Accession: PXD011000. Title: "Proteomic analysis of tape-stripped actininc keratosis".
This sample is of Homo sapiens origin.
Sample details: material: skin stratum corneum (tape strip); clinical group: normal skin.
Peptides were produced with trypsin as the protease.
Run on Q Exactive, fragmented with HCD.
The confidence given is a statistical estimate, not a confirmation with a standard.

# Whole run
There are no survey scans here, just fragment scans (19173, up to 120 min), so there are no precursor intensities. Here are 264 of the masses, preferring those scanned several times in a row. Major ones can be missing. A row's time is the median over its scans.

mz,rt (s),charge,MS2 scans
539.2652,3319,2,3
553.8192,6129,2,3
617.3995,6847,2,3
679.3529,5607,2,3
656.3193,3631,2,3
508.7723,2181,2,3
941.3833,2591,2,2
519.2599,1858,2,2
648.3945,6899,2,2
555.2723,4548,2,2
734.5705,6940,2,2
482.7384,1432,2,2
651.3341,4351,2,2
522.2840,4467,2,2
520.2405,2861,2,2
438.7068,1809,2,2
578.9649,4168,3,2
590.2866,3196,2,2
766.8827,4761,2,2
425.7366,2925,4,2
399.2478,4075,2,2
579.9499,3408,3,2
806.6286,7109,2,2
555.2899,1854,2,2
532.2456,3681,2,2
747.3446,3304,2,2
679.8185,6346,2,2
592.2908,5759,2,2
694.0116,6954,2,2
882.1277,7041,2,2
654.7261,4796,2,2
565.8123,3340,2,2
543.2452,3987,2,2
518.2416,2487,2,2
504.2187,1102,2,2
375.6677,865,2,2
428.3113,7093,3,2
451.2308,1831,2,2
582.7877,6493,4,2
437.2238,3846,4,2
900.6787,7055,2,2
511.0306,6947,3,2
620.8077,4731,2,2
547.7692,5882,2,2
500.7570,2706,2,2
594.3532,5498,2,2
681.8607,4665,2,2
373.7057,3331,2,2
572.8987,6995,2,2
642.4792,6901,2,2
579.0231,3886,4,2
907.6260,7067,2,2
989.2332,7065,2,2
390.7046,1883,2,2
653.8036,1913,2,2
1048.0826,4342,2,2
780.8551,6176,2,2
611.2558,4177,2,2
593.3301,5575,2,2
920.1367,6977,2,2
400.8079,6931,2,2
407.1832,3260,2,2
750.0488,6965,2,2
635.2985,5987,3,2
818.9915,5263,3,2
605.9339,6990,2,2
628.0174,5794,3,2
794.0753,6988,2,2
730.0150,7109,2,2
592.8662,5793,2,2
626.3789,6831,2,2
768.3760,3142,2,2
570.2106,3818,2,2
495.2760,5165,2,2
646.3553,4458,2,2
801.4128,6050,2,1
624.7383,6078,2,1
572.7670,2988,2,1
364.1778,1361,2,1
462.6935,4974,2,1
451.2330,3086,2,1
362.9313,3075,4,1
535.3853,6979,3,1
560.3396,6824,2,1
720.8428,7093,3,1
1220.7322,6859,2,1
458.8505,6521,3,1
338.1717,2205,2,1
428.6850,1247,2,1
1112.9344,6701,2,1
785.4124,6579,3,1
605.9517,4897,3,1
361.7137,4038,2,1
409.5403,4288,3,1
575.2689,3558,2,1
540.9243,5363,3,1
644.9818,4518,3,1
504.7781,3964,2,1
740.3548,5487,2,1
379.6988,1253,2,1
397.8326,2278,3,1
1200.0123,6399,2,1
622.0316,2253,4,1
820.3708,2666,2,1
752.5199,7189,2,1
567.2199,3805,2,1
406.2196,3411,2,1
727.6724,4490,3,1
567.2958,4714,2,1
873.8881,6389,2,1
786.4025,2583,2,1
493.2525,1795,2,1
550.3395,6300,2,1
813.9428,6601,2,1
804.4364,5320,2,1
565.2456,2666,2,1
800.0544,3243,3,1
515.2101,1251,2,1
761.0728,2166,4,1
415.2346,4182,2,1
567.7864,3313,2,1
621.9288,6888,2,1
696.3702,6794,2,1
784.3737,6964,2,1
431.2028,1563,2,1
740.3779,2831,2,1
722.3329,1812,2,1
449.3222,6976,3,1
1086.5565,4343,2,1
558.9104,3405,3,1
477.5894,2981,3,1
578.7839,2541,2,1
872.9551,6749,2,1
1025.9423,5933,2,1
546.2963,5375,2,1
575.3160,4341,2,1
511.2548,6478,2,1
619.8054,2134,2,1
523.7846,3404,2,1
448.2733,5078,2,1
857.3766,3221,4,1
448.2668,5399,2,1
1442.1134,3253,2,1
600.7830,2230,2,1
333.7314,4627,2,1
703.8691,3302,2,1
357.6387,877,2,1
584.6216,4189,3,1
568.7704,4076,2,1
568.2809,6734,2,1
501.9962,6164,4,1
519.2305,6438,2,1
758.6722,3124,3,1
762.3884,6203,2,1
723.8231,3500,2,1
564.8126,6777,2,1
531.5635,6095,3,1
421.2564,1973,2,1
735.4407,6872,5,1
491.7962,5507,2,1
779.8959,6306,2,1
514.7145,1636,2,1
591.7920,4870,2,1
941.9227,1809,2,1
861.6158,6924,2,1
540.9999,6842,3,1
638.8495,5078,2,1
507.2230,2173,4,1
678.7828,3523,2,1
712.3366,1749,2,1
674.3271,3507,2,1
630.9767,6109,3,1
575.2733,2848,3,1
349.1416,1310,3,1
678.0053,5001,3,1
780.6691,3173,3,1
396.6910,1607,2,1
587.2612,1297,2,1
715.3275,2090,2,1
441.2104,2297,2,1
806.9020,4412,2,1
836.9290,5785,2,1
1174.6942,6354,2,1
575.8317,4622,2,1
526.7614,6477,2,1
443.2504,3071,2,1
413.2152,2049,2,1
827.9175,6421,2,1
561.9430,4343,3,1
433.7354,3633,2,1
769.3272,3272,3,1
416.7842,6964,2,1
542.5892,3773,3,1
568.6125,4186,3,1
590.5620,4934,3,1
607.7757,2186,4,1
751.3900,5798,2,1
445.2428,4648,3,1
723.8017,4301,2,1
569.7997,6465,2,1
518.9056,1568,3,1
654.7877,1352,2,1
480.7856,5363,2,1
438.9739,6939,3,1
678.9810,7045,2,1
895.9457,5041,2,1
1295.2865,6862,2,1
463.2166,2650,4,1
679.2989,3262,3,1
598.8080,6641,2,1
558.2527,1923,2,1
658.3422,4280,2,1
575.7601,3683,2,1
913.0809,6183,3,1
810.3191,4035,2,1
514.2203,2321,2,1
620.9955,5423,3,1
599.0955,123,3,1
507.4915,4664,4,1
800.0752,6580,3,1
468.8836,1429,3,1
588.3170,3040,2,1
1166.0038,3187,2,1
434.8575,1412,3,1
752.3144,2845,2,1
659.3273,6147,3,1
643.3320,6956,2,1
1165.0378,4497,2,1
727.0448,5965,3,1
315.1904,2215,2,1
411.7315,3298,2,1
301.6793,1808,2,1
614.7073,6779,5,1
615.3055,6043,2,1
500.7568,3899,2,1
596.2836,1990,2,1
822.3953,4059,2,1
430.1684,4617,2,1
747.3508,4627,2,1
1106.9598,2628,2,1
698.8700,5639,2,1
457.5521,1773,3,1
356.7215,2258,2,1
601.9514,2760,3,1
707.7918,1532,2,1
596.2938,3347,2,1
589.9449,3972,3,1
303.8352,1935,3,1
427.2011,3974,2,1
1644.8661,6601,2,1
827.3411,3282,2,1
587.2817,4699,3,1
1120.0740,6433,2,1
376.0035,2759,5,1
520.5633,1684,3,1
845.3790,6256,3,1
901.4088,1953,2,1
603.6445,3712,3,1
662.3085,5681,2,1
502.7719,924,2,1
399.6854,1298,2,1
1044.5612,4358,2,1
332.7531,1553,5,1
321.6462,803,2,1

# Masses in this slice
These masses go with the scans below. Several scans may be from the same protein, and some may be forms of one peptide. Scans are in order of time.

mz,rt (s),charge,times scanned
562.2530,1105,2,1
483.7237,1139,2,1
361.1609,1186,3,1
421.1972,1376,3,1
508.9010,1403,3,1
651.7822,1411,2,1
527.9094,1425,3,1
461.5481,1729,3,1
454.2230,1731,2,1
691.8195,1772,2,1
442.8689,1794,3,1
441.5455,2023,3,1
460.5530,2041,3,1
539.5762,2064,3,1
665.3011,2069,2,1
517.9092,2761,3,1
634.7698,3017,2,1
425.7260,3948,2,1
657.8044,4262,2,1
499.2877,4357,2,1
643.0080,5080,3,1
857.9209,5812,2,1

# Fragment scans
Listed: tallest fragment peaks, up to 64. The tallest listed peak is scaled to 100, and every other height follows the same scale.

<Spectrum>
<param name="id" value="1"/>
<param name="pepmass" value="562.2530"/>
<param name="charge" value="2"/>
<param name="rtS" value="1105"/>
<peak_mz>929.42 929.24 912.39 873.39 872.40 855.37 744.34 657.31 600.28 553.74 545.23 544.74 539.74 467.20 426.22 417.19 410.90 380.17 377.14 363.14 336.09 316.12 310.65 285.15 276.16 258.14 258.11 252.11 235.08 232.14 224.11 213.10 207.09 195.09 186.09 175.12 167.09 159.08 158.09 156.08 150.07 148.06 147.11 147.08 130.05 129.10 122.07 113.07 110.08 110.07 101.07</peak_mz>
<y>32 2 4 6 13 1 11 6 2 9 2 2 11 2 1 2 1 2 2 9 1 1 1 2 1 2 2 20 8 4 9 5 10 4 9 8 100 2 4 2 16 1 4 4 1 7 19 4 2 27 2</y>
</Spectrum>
Best hit: H[Carbamidomethyl]GQSGSSGHGR (55%) or [Carbamidomethyl]-HGQSGSSGHGR (35%)
Too few site-determining ions to place the modification firmly.
Source protein: Filaggrin-2 (FLG2, Q5D862)
Assigned peaks for the first candidate:
101.07 imm. Q
110.07 imm. H
158.09 y1-NH3
167.09 a1
175.12 y1
186.09 int. GQ
195.09 int. GH
224.11 a2
232.14 y2
252.11 b2
363.14 b3-NH3
380.17 b3
426.22 y4
467.20 b4
553.74 precursor-NH3++
600.28 y6
657.31 y7
744.34 y8
855.37 y9-NH3
872.40 y9
912.39 y10-NH3
929.42 y10

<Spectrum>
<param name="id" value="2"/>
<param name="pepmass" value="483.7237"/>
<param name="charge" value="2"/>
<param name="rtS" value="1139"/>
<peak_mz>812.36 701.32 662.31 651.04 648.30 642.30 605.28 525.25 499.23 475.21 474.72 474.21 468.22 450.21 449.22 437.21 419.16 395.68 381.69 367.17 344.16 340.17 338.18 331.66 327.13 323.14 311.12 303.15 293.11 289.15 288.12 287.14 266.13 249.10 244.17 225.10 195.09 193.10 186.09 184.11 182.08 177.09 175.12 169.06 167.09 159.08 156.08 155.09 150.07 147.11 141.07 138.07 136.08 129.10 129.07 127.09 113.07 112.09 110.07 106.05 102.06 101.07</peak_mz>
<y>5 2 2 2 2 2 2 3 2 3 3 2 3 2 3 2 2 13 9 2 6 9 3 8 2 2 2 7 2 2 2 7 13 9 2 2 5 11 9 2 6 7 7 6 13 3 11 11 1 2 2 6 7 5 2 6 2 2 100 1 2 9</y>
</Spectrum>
Best hit: HQTTHGQTG (98%)
Source protein: Filaggrin-2 (FLG2, Q5D862)
Assigned peaks:
101.07 imm. Q
110.07 imm. H
159.08 y2-H2O
167.09 int. HG-CO
177.09 y2
186.09 int. GQ
195.09 int. HG
249.10 b2-NH3
266.13 b2
287.14 y3-H2O
288.12 y3-NH3
303.15 b5++
323.14 b6-NH3++
331.66 b6++
344.16 y4-H2O
367.17 b3
395.68 b7++
437.21 b8-H2O++
450.21 b4-H2O
468.22 b4
474.72 precursor-H2O++
475.21 precursor-NH3++
499.23 y5
605.28 b5
662.31 b6
701.32 y7
812.36 y8-NH3

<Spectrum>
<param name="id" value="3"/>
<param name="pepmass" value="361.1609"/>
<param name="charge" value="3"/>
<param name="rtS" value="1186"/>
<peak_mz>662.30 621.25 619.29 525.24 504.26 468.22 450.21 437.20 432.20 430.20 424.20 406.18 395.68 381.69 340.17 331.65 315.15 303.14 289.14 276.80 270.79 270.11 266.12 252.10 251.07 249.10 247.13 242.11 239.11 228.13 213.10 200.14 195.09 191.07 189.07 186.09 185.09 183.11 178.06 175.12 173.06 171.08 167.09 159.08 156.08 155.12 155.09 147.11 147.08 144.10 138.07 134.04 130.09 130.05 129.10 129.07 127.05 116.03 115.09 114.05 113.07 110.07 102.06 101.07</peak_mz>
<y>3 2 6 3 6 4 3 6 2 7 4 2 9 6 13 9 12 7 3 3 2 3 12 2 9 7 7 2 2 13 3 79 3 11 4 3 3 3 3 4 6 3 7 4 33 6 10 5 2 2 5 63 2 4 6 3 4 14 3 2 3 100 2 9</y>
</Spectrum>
Against scan 2, this peptide measures about 115.03 Da heavier. Shared peaks include that scan's b2, b4, b5++, b6, b6++ and b7++.
Best hit: HQTTHGQTGD (99%)
Source protein: Filaggrin-2 (FLG2, Q5D862)
Assigned peaks:
101.07 imm. Q
110.07 imm. H
116.03 y1-H2O
134.04 y1
159.08 int. TG
167.09 int. HG-CO
173.06 y2-H2O
186.09 int. GQ
191.07 y2
195.09 int. HG
239.11 int. TH
249.10 b2-NH3
266.12 b2
303.14 b5++
331.65 b6++
395.68 b7++
424.20 int. THGQ
437.20 b8-H2O++
450.21 b4-H2O
468.22 b4
662.30 b6

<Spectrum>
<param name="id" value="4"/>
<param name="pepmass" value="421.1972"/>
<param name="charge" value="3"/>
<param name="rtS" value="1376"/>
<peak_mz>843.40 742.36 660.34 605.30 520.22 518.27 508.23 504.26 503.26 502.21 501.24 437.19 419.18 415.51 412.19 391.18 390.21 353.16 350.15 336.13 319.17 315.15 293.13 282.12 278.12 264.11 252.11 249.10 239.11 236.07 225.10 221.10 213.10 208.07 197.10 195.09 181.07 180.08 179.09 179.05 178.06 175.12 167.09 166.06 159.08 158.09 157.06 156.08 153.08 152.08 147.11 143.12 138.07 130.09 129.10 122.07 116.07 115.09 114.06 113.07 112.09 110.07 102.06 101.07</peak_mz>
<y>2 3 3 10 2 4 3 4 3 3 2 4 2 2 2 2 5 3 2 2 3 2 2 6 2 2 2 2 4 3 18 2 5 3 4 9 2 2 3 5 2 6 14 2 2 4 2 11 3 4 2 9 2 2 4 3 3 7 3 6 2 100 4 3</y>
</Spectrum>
Best hit: HSGHTHSQAGSR (99%)
Source protein: Filaggrin-2 (FLG2, Q5D862)
Assigned peaks:
101.07 imm. Q
110.07 imm. H
112.09 imm. R-NH3
158.09 y1-NH3
167.09 int. GH-CO
175.12 y1
195.09 int. GH
197.10 a2
221.10 int. HT-H2O
225.10 b2
239.11 int. HT
264.11 b3-H2O
282.12 b3
319.17 y3
353.16 int. HSQ
390.21 y4
391.18 a4
419.18 b4
501.24 y5-NH3
502.21 b5-H2O
518.27 y5
520.22 b5
605.30 y6
742.36 y7

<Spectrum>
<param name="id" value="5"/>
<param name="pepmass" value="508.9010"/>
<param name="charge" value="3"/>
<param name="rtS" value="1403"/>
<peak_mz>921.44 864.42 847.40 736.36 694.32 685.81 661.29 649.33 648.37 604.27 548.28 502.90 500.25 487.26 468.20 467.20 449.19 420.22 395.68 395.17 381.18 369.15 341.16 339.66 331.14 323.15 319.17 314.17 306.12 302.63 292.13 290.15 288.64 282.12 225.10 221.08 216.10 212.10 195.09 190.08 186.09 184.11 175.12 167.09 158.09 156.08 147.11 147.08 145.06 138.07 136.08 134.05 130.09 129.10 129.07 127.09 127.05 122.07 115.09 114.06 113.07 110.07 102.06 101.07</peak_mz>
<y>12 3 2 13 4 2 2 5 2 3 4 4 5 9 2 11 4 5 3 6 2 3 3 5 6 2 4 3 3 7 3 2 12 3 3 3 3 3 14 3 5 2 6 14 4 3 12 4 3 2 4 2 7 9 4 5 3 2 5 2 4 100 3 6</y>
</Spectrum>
Best hit: HGQSGHGQSTQTGSR (99%)
Source protein: Filaggrin-2 (FLG2, Q5D862)
Assigned peaks:
101.07 imm. Q
110.07 imm. H
127.05 int. SG-H2O
145.06 int. SG
158.09 y1-NH3
167.09 a2
175.12 y1
186.09 int. GQ
195.09 b2
216.10 int. QS
225.10 b5-H2O++
282.12 int. SGH
302.63 b6++
306.12 b3-NH3
319.17 y3
323.15 b3
331.14 b7++
395.17 b8++
420.22 y4
449.19 b5-H2O
467.20 b5
502.90 precursor-H2O+++
548.28 y5
604.27 b6
649.33 y6
661.29 b7
685.81 y14-NH3++
694.32 y14++
736.36 y7
847.40 y8-NH3
864.42 y8
921.44 y9

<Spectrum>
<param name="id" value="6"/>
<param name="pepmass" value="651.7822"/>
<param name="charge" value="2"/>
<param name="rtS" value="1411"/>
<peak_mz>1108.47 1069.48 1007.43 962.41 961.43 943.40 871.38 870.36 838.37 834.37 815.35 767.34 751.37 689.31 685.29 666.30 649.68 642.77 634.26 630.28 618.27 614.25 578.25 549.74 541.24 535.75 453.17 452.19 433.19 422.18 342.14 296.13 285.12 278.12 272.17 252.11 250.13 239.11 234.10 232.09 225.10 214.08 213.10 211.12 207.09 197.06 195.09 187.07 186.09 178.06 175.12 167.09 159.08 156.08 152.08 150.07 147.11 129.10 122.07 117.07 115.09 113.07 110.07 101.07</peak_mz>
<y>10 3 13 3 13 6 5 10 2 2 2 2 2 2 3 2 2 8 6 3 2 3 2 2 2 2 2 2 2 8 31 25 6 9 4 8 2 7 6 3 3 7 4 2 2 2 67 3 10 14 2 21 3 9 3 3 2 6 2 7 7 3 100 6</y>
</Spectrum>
Best hit: GHTHGQAGSQHGE (99%)
Source protein: Filaggrin-2 (FLG2, Q5D862)
Assigned peaks:
101.07 imm. Q
110.07 imm. H
167.09 a2
186.09 int. GQ
187.07 y2-H2O
195.09 b2
211.12 int. HT-CO
239.11 int. HT
278.12 b3-H2O
296.13 b3
342.14 y3
433.19 b4
452.19 y4-H2O
453.17 y4-NH3
541.24 b11-NH3++
549.74 b11++
578.25 b12++
614.25 y6
618.27 b6
642.77 precursor-H2O++
685.29 y7
689.31 b7
815.35 b9-H2O
870.36 y9
943.40 b10-H2O
961.43 b10
1007.43 y10
1108.47 y11

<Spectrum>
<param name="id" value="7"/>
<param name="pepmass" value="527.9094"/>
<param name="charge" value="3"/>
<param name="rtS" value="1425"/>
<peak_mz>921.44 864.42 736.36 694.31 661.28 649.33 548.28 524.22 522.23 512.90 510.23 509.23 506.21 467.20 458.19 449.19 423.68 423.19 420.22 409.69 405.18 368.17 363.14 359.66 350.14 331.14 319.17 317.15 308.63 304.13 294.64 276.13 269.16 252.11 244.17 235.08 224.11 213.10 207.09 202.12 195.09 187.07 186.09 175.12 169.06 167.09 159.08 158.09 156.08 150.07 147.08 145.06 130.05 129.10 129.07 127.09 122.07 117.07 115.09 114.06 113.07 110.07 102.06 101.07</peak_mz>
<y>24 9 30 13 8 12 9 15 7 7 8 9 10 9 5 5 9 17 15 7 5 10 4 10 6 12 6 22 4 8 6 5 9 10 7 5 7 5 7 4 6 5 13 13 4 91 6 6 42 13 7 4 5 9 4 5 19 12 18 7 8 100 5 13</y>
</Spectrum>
Relative to scan 5, this peptide measures about 57.03 Da heavier. Recurring here: scan 5's y1, y3, y4, y5, y6, y7, y8 and y9. Shifted by that mass, divided by the ion's charge: that scan's b2 to 252.11, b5 to 524.22, b6 to 661.28, b6++ to 331.14, b7++ to 359.66.
Best hit: [Carbamidomethyl]-HGQSGHGQSTQTGSR (55%) or H[Carbamidomethyl]GQSGHGQSTQTGSR (20%) or another sequence or form (25%)
Too few site-determining ions to place the modification firmly.
Source protein: Filaggrin-2 (FLG2, Q5D862), if the peptide is right
Assigned peaks for the first candidate:
101.07 imm. Q
110.07 imm. H
117.07 int. SG-CO
145.06 int. SG
158.09 y1-NH3
159.08 int. TG
167.09 a1
175.12 y1
186.09 int. GQ
195.09 b1
224.11 a2
252.11 b2
317.15 int. QST
319.17 y3
331.14 b6++
359.66 b7++
363.14 b3-NH3
420.22 y4
423.68 b8++
449.19 b4-H2O
458.19 b9-H2O++
467.20 b4
506.21 b5-H2O
522.23 precursor-NH3+++
524.22 b5
548.28 y5
649.33 y6
661.28 b6
736.36 y7
864.42 y8
921.44 y9

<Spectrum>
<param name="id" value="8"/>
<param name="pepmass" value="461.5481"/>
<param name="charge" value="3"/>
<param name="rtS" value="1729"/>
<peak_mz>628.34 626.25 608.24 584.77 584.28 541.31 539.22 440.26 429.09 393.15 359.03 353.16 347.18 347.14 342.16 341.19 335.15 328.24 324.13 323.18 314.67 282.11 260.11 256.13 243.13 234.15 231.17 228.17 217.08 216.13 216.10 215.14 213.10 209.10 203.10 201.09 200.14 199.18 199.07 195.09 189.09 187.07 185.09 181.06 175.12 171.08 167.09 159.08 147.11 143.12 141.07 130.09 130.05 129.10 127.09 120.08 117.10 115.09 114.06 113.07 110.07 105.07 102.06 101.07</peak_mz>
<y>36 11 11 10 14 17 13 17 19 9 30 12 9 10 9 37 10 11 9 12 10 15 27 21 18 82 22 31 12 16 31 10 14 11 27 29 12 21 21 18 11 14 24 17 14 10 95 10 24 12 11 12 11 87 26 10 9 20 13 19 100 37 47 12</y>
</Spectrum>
Best hit: SQHGESESTVH[Carbamidomethyl]K (90%)
Source protein: Filaggrin-2 (FLG2, Q5D862)
Assigned peaks:
101.07 imm. Q
102.06 imm. E
110.07 imm. H
129.10 y1-H2O
130.09 y1-NH3
147.11 y1
199.07 b2-NH3
216.10 b2
314.67 y5++
323.18 y2-H2O
324.13 int. HGE
335.15 b3-H2O
341.19 y2
353.16 b3
393.15 b4-NH3
440.26 y3
539.22 b5
541.31 y4
584.28 y10++
608.24 b6-H2O
626.25 b6
628.34 y5

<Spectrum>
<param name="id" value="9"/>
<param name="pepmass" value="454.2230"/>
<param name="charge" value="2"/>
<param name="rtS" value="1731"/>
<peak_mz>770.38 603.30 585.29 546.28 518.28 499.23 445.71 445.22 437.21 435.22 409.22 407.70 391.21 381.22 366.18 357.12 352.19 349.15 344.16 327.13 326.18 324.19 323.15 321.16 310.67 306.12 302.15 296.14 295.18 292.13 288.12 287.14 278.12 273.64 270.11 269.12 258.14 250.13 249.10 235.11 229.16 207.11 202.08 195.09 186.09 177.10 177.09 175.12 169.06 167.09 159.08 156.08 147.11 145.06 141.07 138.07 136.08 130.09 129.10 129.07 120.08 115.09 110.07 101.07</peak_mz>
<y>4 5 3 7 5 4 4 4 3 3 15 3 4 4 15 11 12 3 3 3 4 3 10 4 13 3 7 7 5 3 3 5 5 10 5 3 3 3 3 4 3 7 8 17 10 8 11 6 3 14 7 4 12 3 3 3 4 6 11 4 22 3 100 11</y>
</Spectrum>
Best hit: HGTIHGQTG (99%)
Source protein: Filaggrin-2 (FLG2, Q5D862)
Assigned peaks:
101.07 imm. Q
110.07 imm. H
159.08 y2-H2O
167.09 a2
177.09 y2
186.09 int. GQ
195.09 b2
273.64 b5++
278.12 b3-H2O
287.14 y3-H2O
288.12 y3-NH3
296.14 b3
302.15 b6++
323.15 int. HGQ
344.16 y4-H2O
366.18 b7++
381.22 a4
391.21 b4-H2O
407.70 b8-H2O++
409.22 b4
445.22 precursor-H2O++
445.71 precursor-NH3++
499.23 y5
518.28 a5
546.28 b5
585.29 b6-H2O
603.30 b6
770.38 y8

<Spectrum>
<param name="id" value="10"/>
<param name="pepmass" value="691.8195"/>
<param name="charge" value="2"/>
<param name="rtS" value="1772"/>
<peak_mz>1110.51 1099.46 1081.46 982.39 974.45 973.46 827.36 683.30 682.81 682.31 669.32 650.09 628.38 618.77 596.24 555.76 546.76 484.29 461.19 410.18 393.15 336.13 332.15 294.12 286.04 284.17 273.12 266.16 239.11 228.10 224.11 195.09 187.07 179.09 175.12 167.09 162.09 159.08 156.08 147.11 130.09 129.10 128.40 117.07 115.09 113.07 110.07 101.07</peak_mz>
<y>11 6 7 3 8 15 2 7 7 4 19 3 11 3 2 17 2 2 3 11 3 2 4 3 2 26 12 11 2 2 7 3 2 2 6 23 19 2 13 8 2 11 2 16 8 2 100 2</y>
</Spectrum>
Best hit: [Carbamidomethyl]-SQHGESESTVHK (55%) or another sequence or form (45%)
Source protein: Filaggrin-2 (FLG2, Q5D862), if the peptide is right
Assigned peaks:
101.07 imm. Q
110.07 imm. H
117.07 a1
129.10 y1-H2O
130.09 y1-NH3
147.11 y1
159.08 int. GE-CO
167.09 int. HG-CO
187.07 int. GE
195.09 int. HG
266.16 y2-H2O
273.12 b2
284.17 y2
393.15 b3-NH3
410.18 b3
484.29 y4
546.76 y10-H2O++
555.76 y10++
596.24 b5
618.77 b11++
682.81 precursor-H2O++
683.30 precursor-NH3++
973.46 y9
982.39 b9-H2O
1081.46 b10-H2O
1099.46 b10
1110.51 y10

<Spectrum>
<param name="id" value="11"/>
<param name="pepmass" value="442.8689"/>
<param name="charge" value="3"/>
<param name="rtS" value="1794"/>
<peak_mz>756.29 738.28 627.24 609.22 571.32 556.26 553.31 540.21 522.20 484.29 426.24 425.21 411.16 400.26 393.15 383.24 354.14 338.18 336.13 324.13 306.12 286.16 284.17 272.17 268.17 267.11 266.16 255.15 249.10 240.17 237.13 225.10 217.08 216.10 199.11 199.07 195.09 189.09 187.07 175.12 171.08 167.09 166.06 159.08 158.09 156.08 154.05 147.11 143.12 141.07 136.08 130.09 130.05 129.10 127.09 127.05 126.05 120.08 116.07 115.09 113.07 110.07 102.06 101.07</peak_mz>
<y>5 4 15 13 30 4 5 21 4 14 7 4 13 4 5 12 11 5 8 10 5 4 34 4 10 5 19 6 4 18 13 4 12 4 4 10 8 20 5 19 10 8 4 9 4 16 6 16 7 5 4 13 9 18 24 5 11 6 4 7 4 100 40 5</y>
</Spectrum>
Best hit: SQ[Deamidated]HGESESTVHK (95%)
Source protein: Filaggrin-2 (FLG2, Q5D862)
Assigned peaks:
102.06 imm. E
110.07 imm. H
129.10 y1-H2O
130.09 y1-NH3
147.11 y1
159.08 int. GE-CO
167.09 int. HG-CO
187.07 int. GE
189.09 a2
195.09 int. HG
199.07 b2-H2O
217.08 b2
237.13 int. VH
266.16 y2-H2O
267.11 int. Q[Deamidated]H
284.17 y2
286.16 y5++
324.13 int. Q[Deamidated]HG
336.13 b3-H2O
338.18 int. TVH
354.14 b3
383.24 y3
393.15 b4-H2O
411.16 b4
425.21 int. STVH
484.29 y4
522.20 b5-H2O
540.21 b5
553.31 y5-H2O
571.32 y5
609.22 b6-H2O
627.24 b6
738.28 b7-H2O
756.29 b7

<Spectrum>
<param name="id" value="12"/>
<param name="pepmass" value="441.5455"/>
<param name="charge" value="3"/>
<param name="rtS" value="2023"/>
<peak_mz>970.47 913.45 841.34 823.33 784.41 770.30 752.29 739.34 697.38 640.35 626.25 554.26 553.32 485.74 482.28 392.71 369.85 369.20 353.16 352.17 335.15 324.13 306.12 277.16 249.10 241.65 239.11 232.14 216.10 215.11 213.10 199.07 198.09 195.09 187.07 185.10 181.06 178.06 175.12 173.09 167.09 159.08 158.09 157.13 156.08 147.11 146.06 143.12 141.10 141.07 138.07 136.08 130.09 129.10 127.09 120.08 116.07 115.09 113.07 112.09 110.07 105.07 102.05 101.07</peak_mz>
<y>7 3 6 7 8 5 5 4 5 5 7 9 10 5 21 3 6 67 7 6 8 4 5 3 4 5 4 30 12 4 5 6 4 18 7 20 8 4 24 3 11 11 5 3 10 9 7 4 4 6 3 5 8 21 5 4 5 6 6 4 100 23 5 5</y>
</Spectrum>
Best hit: SQHGESGSAIHGR (99%)
Source protein: Filaggrin-2 (FLG2, Q5D862)
Assigned peaks:
101.07 imm. Q
102.05 imm. E
110.07 imm. H
112.09 imm. R-NH3
141.07 int. SA-H2O
158.09 y1-NH3
159.08 int. SA
167.09 int. HG-CO
175.12 y1
185.10 y3++
187.07 int. GE
195.09 int. HG
198.09 b2-H2O
199.07 b2-NH3
215.11 y2-NH3
216.10 b2
232.14 y2
241.65 y4++
277.16 y5++
306.12 int. HGE-H2O
324.13 int. HGE
335.15 b3-H2O
352.17 y3-NH3
353.16 b3
369.20 y3
369.85 y11+++
392.71 y8++
482.28 y4
485.74 y10++
553.32 y5
554.26 y11++
626.25 b6
640.35 y6
697.38 y7
752.29 b8-H2O
770.30 b8
784.41 y8
823.33 b9-H2O
841.34 b9
913.45 y9
970.47 y10

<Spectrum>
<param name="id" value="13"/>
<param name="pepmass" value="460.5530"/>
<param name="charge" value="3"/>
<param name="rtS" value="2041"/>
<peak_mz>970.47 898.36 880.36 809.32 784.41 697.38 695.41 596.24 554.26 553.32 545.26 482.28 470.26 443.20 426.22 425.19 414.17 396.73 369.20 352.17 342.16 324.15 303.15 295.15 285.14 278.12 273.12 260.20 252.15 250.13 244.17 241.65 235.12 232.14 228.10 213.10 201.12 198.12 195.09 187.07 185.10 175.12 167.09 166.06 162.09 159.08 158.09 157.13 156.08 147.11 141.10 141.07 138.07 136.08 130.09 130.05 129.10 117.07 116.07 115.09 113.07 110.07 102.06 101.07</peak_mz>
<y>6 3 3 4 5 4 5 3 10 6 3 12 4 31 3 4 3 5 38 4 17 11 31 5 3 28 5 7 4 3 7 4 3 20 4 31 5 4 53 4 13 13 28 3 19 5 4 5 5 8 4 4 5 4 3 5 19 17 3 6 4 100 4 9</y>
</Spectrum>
Compared with scan 12, the neutral mass is about 57.02 Da heavier. Recurring here: that scan's y3++, y4, y4++, y5, y7, y8, y10 and y11++. Shifted by that mass: that scan's b2 to 273.12, b9 to 898.36.
Best hit: [Carbamidomethyl]-SQHGESGSAIHGR (65%) or another sequence or form (35%)
Source protein: Filaggrin-2 (FLG2, Q5D862), if the peptide is right
Assigned peaks:
101.07 imm. Q
102.06 imm. E
110.07 imm. H
117.07 a1
141.07 int. SA-H2O
158.09 y1-NH3
159.08 int. SA
167.09 int. HG-CO
175.12 y1
185.10 y3++
187.07 int. GE
195.09 int. HG
232.14 y2
241.65 y4++
273.12 b2
352.17 y3-NH3
369.20 y3
414.17 b8++
482.28 y4
545.26 y11-H2O++
553.32 y5
554.26 y11++
596.24 b5
697.38 y7
784.41 y8
809.32 b8-H2O
880.36 b9-H2O
898.36 b9
970.47 y10

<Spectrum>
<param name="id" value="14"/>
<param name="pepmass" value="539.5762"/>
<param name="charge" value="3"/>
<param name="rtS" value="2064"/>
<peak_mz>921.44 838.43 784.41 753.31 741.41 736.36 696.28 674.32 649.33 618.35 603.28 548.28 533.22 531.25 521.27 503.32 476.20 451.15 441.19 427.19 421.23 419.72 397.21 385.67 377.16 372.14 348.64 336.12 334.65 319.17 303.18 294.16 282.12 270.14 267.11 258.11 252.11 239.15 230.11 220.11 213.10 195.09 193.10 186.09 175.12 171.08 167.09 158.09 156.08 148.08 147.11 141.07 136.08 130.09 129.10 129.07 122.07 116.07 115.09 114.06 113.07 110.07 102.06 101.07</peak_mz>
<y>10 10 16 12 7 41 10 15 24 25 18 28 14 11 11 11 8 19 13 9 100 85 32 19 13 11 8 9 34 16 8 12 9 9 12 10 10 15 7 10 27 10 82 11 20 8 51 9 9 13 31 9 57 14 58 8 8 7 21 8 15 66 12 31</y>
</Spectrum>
Best hit: [Carbamidomethyl]-HGHSGYGQSTQTGSR (40%) or H[Carbamidomethyl]GHSGYGQSTQTGSR (25%) or HGH[Carbamidomethyl]SGYGQSTQTGSR (5%) or another sequence or form (30%)
Too few site-determining ions to place the modification firmly.
Source protein: Filaggrin-2 (FLG2, Q5D862), if the peptide is right
Assigned peaks for the first candidate:
101.07 imm. Q
110.07 imm. H
136.08 imm. Y
158.09 y1-NH3
167.09 a1
175.12 y1
195.09 b1
252.11 b2
258.11 b5-H2O++
267.11 b5++
282.12 int. GHS
319.17 y3
348.64 b6++
377.16 b7++
441.19 b8++
476.20 b4
531.25 y5-NH3
533.22 b5
548.28 y5
649.33 y6
696.28 b6
736.36 y7
753.31 b7
921.44 y9

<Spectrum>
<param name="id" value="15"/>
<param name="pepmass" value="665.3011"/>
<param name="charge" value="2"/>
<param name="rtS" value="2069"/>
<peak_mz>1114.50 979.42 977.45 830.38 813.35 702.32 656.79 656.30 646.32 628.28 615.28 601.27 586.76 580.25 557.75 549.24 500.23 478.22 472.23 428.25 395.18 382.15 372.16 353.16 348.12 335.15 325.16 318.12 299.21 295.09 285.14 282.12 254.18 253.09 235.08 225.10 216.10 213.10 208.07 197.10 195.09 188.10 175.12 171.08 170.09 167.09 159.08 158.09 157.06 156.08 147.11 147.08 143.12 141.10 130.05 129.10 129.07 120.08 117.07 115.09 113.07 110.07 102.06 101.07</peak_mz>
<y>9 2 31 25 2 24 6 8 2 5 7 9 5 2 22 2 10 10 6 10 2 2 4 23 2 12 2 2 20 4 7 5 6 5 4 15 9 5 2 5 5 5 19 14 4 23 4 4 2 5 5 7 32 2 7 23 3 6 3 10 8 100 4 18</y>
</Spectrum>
Best hit: [Carbamidomethyl]-ASHFQSHSSER (90%)
Source protein: Filaggrin-2 (FLG2, Q5D862)
Assigned peaks:
101.07 a1
102.06 imm. E
110.07 imm. H
120.08 imm. F
129.07 b1
158.09 y1-NH3
175.12 y1
188.10 a2
197.10 int. SH-CO
216.10 b2
225.10 int. SH
285.14 int. HF
325.16 a3
335.15 b3-H2O
353.16 b3
372.16 int. SHF
472.23 a4
478.22 y4
500.23 b4
549.24 y9-NH3++
557.75 y9++
601.27 y10++
615.28 y5
628.28 b5
656.30 precursor-H2O++
656.79 precursor-NH3++
702.32 y6
813.35 y7-NH3
830.38 y7
977.45 y8
1114.50 y9

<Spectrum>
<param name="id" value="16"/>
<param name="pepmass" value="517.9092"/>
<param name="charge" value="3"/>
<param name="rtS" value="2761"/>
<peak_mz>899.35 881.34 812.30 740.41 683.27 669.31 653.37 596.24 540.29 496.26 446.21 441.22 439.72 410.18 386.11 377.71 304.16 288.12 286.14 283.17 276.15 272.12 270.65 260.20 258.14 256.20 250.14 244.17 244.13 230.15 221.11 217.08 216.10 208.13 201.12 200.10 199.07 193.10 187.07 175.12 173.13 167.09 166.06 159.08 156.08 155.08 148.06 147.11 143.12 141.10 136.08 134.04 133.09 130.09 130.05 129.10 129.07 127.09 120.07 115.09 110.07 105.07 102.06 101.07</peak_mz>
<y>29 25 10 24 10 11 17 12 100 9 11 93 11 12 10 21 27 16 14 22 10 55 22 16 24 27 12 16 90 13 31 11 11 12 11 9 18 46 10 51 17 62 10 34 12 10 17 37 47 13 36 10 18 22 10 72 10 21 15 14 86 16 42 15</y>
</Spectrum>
Best hit: SQH[Carbamidomethyl]GESESIVHER (60%) or SQHGE[Carbamidomethyl]SESIVHER (10%) or another sequence or form (30%)
Too few site-determining ions to place the modification firmly.
Source protein: Filaggrin-2 (FLG2, Q5D862), if the peptide is right
Assigned peaks for the first candidate:
101.07 imm. Q
102.06 imm. E
110.07 imm. H
175.12 y1
199.07 b2-NH3
216.10 b2
221.11 y3++
270.65 y4++
304.16 y2
410.18 b3
441.22 y3
446.21 y11+++
540.29 y4
596.24 b5
653.37 y5
683.27 b6
740.41 y6
881.34 b8-H2O
899.35 b8

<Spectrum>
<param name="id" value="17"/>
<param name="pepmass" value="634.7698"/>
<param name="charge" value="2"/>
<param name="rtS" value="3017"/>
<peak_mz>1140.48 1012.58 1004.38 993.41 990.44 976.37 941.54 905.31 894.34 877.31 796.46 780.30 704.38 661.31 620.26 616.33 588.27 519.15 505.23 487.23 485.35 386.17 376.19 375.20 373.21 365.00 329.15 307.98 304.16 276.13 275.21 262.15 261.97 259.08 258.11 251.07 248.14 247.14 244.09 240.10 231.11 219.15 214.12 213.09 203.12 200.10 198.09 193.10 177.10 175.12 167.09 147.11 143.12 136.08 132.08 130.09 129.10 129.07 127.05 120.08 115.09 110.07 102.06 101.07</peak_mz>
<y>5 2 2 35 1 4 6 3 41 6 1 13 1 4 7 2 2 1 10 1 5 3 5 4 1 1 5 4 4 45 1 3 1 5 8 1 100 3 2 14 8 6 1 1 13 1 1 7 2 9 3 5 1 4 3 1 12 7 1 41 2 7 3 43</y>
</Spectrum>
Best hit: [Carbamidomethyl]-AFVNC[Carbamidomethyl]DENSR (85%) or another sequence or form (15%)
Source protein: Polymeric immunoglobulin receptor (PIGR, P01833)
Assigned peaks:
101.07 a1
102.06 imm. E
120.08 imm. F
129.07 b1
175.12 y1
214.12 int. VN
219.15 int. FV-CO
244.09 int. EN
247.14 int. FV
248.14 a2
262.15 y2
276.13 b2
375.20 b3
376.19 y3
487.23 y4-H2O
505.23 y4
519.15 int. NC[Carbamidomethyl]DE
620.26 y5
780.30 y6
877.31 y7-NH3
894.34 y7
976.37 y8-NH3
993.41 y8
1140.48 y9

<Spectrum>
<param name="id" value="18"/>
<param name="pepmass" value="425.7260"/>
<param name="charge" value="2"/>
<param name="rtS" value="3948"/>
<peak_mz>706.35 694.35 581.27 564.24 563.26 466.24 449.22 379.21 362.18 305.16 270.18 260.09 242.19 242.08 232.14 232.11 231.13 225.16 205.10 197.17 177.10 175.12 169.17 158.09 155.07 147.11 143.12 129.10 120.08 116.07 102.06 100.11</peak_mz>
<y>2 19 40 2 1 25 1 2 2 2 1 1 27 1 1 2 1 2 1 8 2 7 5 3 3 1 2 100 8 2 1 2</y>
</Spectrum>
Best hit: [Carbamidomethyl]-VLDSGFR (85%) or another sequence or form (15%)
Source protein: Polymeric immunoglobulin receptor (PIGR, P01833)
Assigned peaks:
120.08 imm. F
129.10 a1
158.09 y1-NH3
175.12 y1
177.10 int. GF-CO
205.10 int. GF
242.08 int. DSG-H2O
242.19 a2
260.09 int. DSG
270.18 b2
305.16 y2-NH3
362.18 y3-NH3
379.21 y3
449.22 y4-NH3
466.24 y4
563.26 y5-H2O
564.24 y5-NH3
581.27 y5
694.35 y6

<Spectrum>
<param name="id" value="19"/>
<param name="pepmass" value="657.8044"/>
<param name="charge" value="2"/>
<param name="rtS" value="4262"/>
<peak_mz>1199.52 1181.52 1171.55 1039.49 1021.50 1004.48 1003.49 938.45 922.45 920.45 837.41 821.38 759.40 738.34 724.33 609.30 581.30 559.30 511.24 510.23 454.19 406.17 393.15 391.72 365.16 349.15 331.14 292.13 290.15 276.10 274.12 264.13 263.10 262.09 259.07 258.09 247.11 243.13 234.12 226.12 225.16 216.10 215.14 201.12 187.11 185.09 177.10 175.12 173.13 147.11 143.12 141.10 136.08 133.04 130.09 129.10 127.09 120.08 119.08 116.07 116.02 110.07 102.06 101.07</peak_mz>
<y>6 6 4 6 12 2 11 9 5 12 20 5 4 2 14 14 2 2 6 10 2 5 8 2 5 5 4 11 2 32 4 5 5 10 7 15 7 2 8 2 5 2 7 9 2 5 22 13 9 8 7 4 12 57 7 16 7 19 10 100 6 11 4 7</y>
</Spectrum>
Best hit: VTGDHVDLTTC[Carbamidomethyl]P (99%)
Source protein: Cystatin-M (CST6, Q15828)
Assigned peaks:
110.07 imm. H
116.07 y1
133.04 imm. C(cam)
173.13 a2
201.12 b2
215.14 int. LT
258.09 y2-H2O
262.09 int. TC[Carbamidomethyl]
276.10 y2
510.23 b5
511.24 b10-H2O++
581.30 a6
609.30 b6
724.33 b7
837.41 b8
920.45 b9-H2O
938.45 b9
1021.50 b10-H2O
1039.49 b10
1171.55 a11
1181.52 b11-H2O
1199.52 b11

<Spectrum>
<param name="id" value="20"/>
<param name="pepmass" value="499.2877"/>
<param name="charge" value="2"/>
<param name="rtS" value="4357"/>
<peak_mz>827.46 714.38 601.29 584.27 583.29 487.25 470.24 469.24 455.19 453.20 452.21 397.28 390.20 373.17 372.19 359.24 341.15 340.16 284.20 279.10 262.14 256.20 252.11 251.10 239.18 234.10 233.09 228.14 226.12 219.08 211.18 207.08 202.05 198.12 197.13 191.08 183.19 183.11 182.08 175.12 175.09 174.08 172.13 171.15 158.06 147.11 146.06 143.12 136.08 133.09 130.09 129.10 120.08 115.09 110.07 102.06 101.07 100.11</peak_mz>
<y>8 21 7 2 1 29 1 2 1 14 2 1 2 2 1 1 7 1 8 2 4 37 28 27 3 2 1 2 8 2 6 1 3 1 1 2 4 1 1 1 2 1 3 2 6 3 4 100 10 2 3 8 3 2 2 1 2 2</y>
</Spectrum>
Best hit: [Carbamidomethyl]-ILLNPQDK (90%)
Source protein: Polymeric immunoglobulin receptor (PIGR, P01833)
Assigned peaks:
101.07 imm. Q
129.10 y1-H2O
130.09 y1-NH3
143.12 a1
147.11 y1
198.12 int. PQ-CO
226.12 int. PQ
228.14 int. LN
256.20 a2
262.14 y2
284.20 b2
340.16 int. NPQ
341.15 int. PQD
372.19 y3-H2O
373.17 y3-NH3
390.20 y3
397.28 b3
455.19 int. NPQD
469.24 y4-H2O
487.25 y4
583.29 y5-H2O
584.27 y5-NH3
601.29 y5
714.38 y6
827.46 y7

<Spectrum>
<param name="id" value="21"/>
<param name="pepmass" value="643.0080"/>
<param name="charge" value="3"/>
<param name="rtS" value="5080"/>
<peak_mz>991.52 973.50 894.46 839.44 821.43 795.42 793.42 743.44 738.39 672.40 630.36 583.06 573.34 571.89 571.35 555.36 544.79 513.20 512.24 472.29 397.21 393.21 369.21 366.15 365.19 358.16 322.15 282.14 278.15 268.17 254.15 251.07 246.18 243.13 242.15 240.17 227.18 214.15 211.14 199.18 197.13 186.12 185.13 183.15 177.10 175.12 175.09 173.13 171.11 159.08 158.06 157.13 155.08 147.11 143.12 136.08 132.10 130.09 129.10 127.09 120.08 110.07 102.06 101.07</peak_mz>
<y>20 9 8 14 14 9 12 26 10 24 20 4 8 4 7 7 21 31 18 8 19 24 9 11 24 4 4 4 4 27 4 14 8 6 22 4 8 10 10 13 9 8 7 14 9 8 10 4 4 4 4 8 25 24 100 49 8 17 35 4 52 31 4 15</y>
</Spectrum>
Best hit: INHPLYTPPTYGAQQVK (99%)
Source protein: Very-long-chain enoyl-CoA reductase (TECR, Q9NZ01)
Assigned peaks:
101.07 imm. Q
110.07 imm. H
129.10 y1-H2O
130.09 y1-NH3
136.08 imm. Y
147.11 y1
246.18 y2
365.19 b3
397.21 y7++
544.79 y10++
573.34 y5
630.36 y6
738.39 b6
793.42 y7
821.43 b7-H2O
839.44 b7
894.46 y8
973.50 y9-H2O
991.52 y9

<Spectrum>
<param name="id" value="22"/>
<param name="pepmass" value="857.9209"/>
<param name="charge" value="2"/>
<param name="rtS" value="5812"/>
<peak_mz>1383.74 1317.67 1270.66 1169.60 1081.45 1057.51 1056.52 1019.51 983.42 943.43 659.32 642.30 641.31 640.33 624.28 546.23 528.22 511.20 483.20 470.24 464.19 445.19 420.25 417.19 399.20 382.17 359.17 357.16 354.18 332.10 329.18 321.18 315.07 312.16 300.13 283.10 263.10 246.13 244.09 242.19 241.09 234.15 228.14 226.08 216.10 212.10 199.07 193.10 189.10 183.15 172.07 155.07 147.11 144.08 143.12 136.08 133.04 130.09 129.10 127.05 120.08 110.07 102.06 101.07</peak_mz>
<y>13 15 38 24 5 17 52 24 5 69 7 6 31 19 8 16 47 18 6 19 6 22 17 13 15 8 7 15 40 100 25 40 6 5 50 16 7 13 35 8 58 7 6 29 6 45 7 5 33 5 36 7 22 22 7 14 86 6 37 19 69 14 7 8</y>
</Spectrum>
Best hit: [Carbamidomethyl]-GGC[Carbamidomethyl]ITLISSEGYVSSK (70%) or another sequence or form (30%)
Source protein: Polymeric immunoglobulin receptor (PIGR, P01833), if the peptide is right
Assigned peaks:
102.06 imm. E
129.10 y1-H2O
130.09 y1-NH3
133.04 imm. C(cam)
136.08 imm. Y
144.08 a2
147.11 y1
172.07 b2
234.15 y2
321.18 y3
332.10 b3
417.19 a4
420.25 y4
445.19 b4
528.22 b5-H2O
546.23 b5
640.33 y6
641.31 b6-H2O
659.32 b6
943.43 y9
1056.52 y10
1057.51 b10-H2O
1169.60 y11
1270.66 y12
1383.74 y13

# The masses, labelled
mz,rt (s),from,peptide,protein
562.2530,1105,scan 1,H[Carbamidomethyl]GQSGSSGHGR (site uncertain),FLG2
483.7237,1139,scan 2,HQTTHGQTG,FLG2
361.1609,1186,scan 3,HQTTHGQTGD,FLG2
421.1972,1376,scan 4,HSGHTHSQAGSR,FLG2
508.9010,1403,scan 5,HGQSGHGQSTQTGSR,FLG2
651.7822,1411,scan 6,GHTHGQAGSQHGE,FLG2
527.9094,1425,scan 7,[Carbamidomethyl]-HGQSGHGQSTQTGSR (uncertain),"FLG2, if the peptide is right"
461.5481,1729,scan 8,SQHGESESTVH[Carbamidomethyl]K,FLG2
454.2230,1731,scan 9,HGTIHGQTG,FLG2
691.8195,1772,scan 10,[Carbamidomethyl]-SQHGESESTVHK (uncertain),"FLG2, if the peptide is right"
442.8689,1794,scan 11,SQ[Deamidated]HGESESTVHK,FLG2
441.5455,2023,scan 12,SQHGESGSAIHGR,FLG2
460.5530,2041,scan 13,[Carbamidomethyl]-SQHGESGSAIHGR (uncertain),"FLG2, if the peptide is right"
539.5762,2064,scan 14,[Carbamidomethyl]-HGHSGYGQSTQTGSR (only a guess),"FLG2, if the peptide is right"
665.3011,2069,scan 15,[Carbamidomethyl]-ASHFQSHSSER,FLG2
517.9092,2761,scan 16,SQH[Carbamidomethyl]GESESIVHER (uncertain),"FLG2, if the peptide is right"
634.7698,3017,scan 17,[Carbamidomethyl]-AFVNC[Carbamidomethyl]DENSR,PIGR
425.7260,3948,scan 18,[Carbamidomethyl]-VLDSGFR,PIGR
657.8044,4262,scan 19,VTGDHVDLTTC[Carbamidomethyl]P,CST6
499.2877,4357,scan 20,[Carbamidomethyl]-ILLNPQDK,PIGR
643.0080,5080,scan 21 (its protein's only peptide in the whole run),INHPLYTPPTYGAQQVK,TECR (rests on one peptide)
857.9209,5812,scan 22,[Carbamidomethyl]-GGC[Carbamidomethyl]ITLISSEGYVSSK (uncertain),"PIGR, if the peptide is right"

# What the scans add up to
- Scans 1, 2, 3, 4, 5, 6, 8, 9, 11, 12 and 15: 10 peptides of Filaggrin-2 (FLG2, Q5D862). These scans cover residues 1767-1775, 1823-1835, 1906-1917, 1919-1928, 2131-2143, 2157-2171, 2196-2218 and 2325-2335 of its 2391 residues. Scans 7, 10, 13, 14 and 16 may belong here too.
- Scans 17, 18 and 20: 3 peptides of Polymeric immunoglobulin receptor (PIGR, P01833). These scans cover residues 297-304, 516-525 and 586-592 of its 764 residues. Scan 22 may belong here too.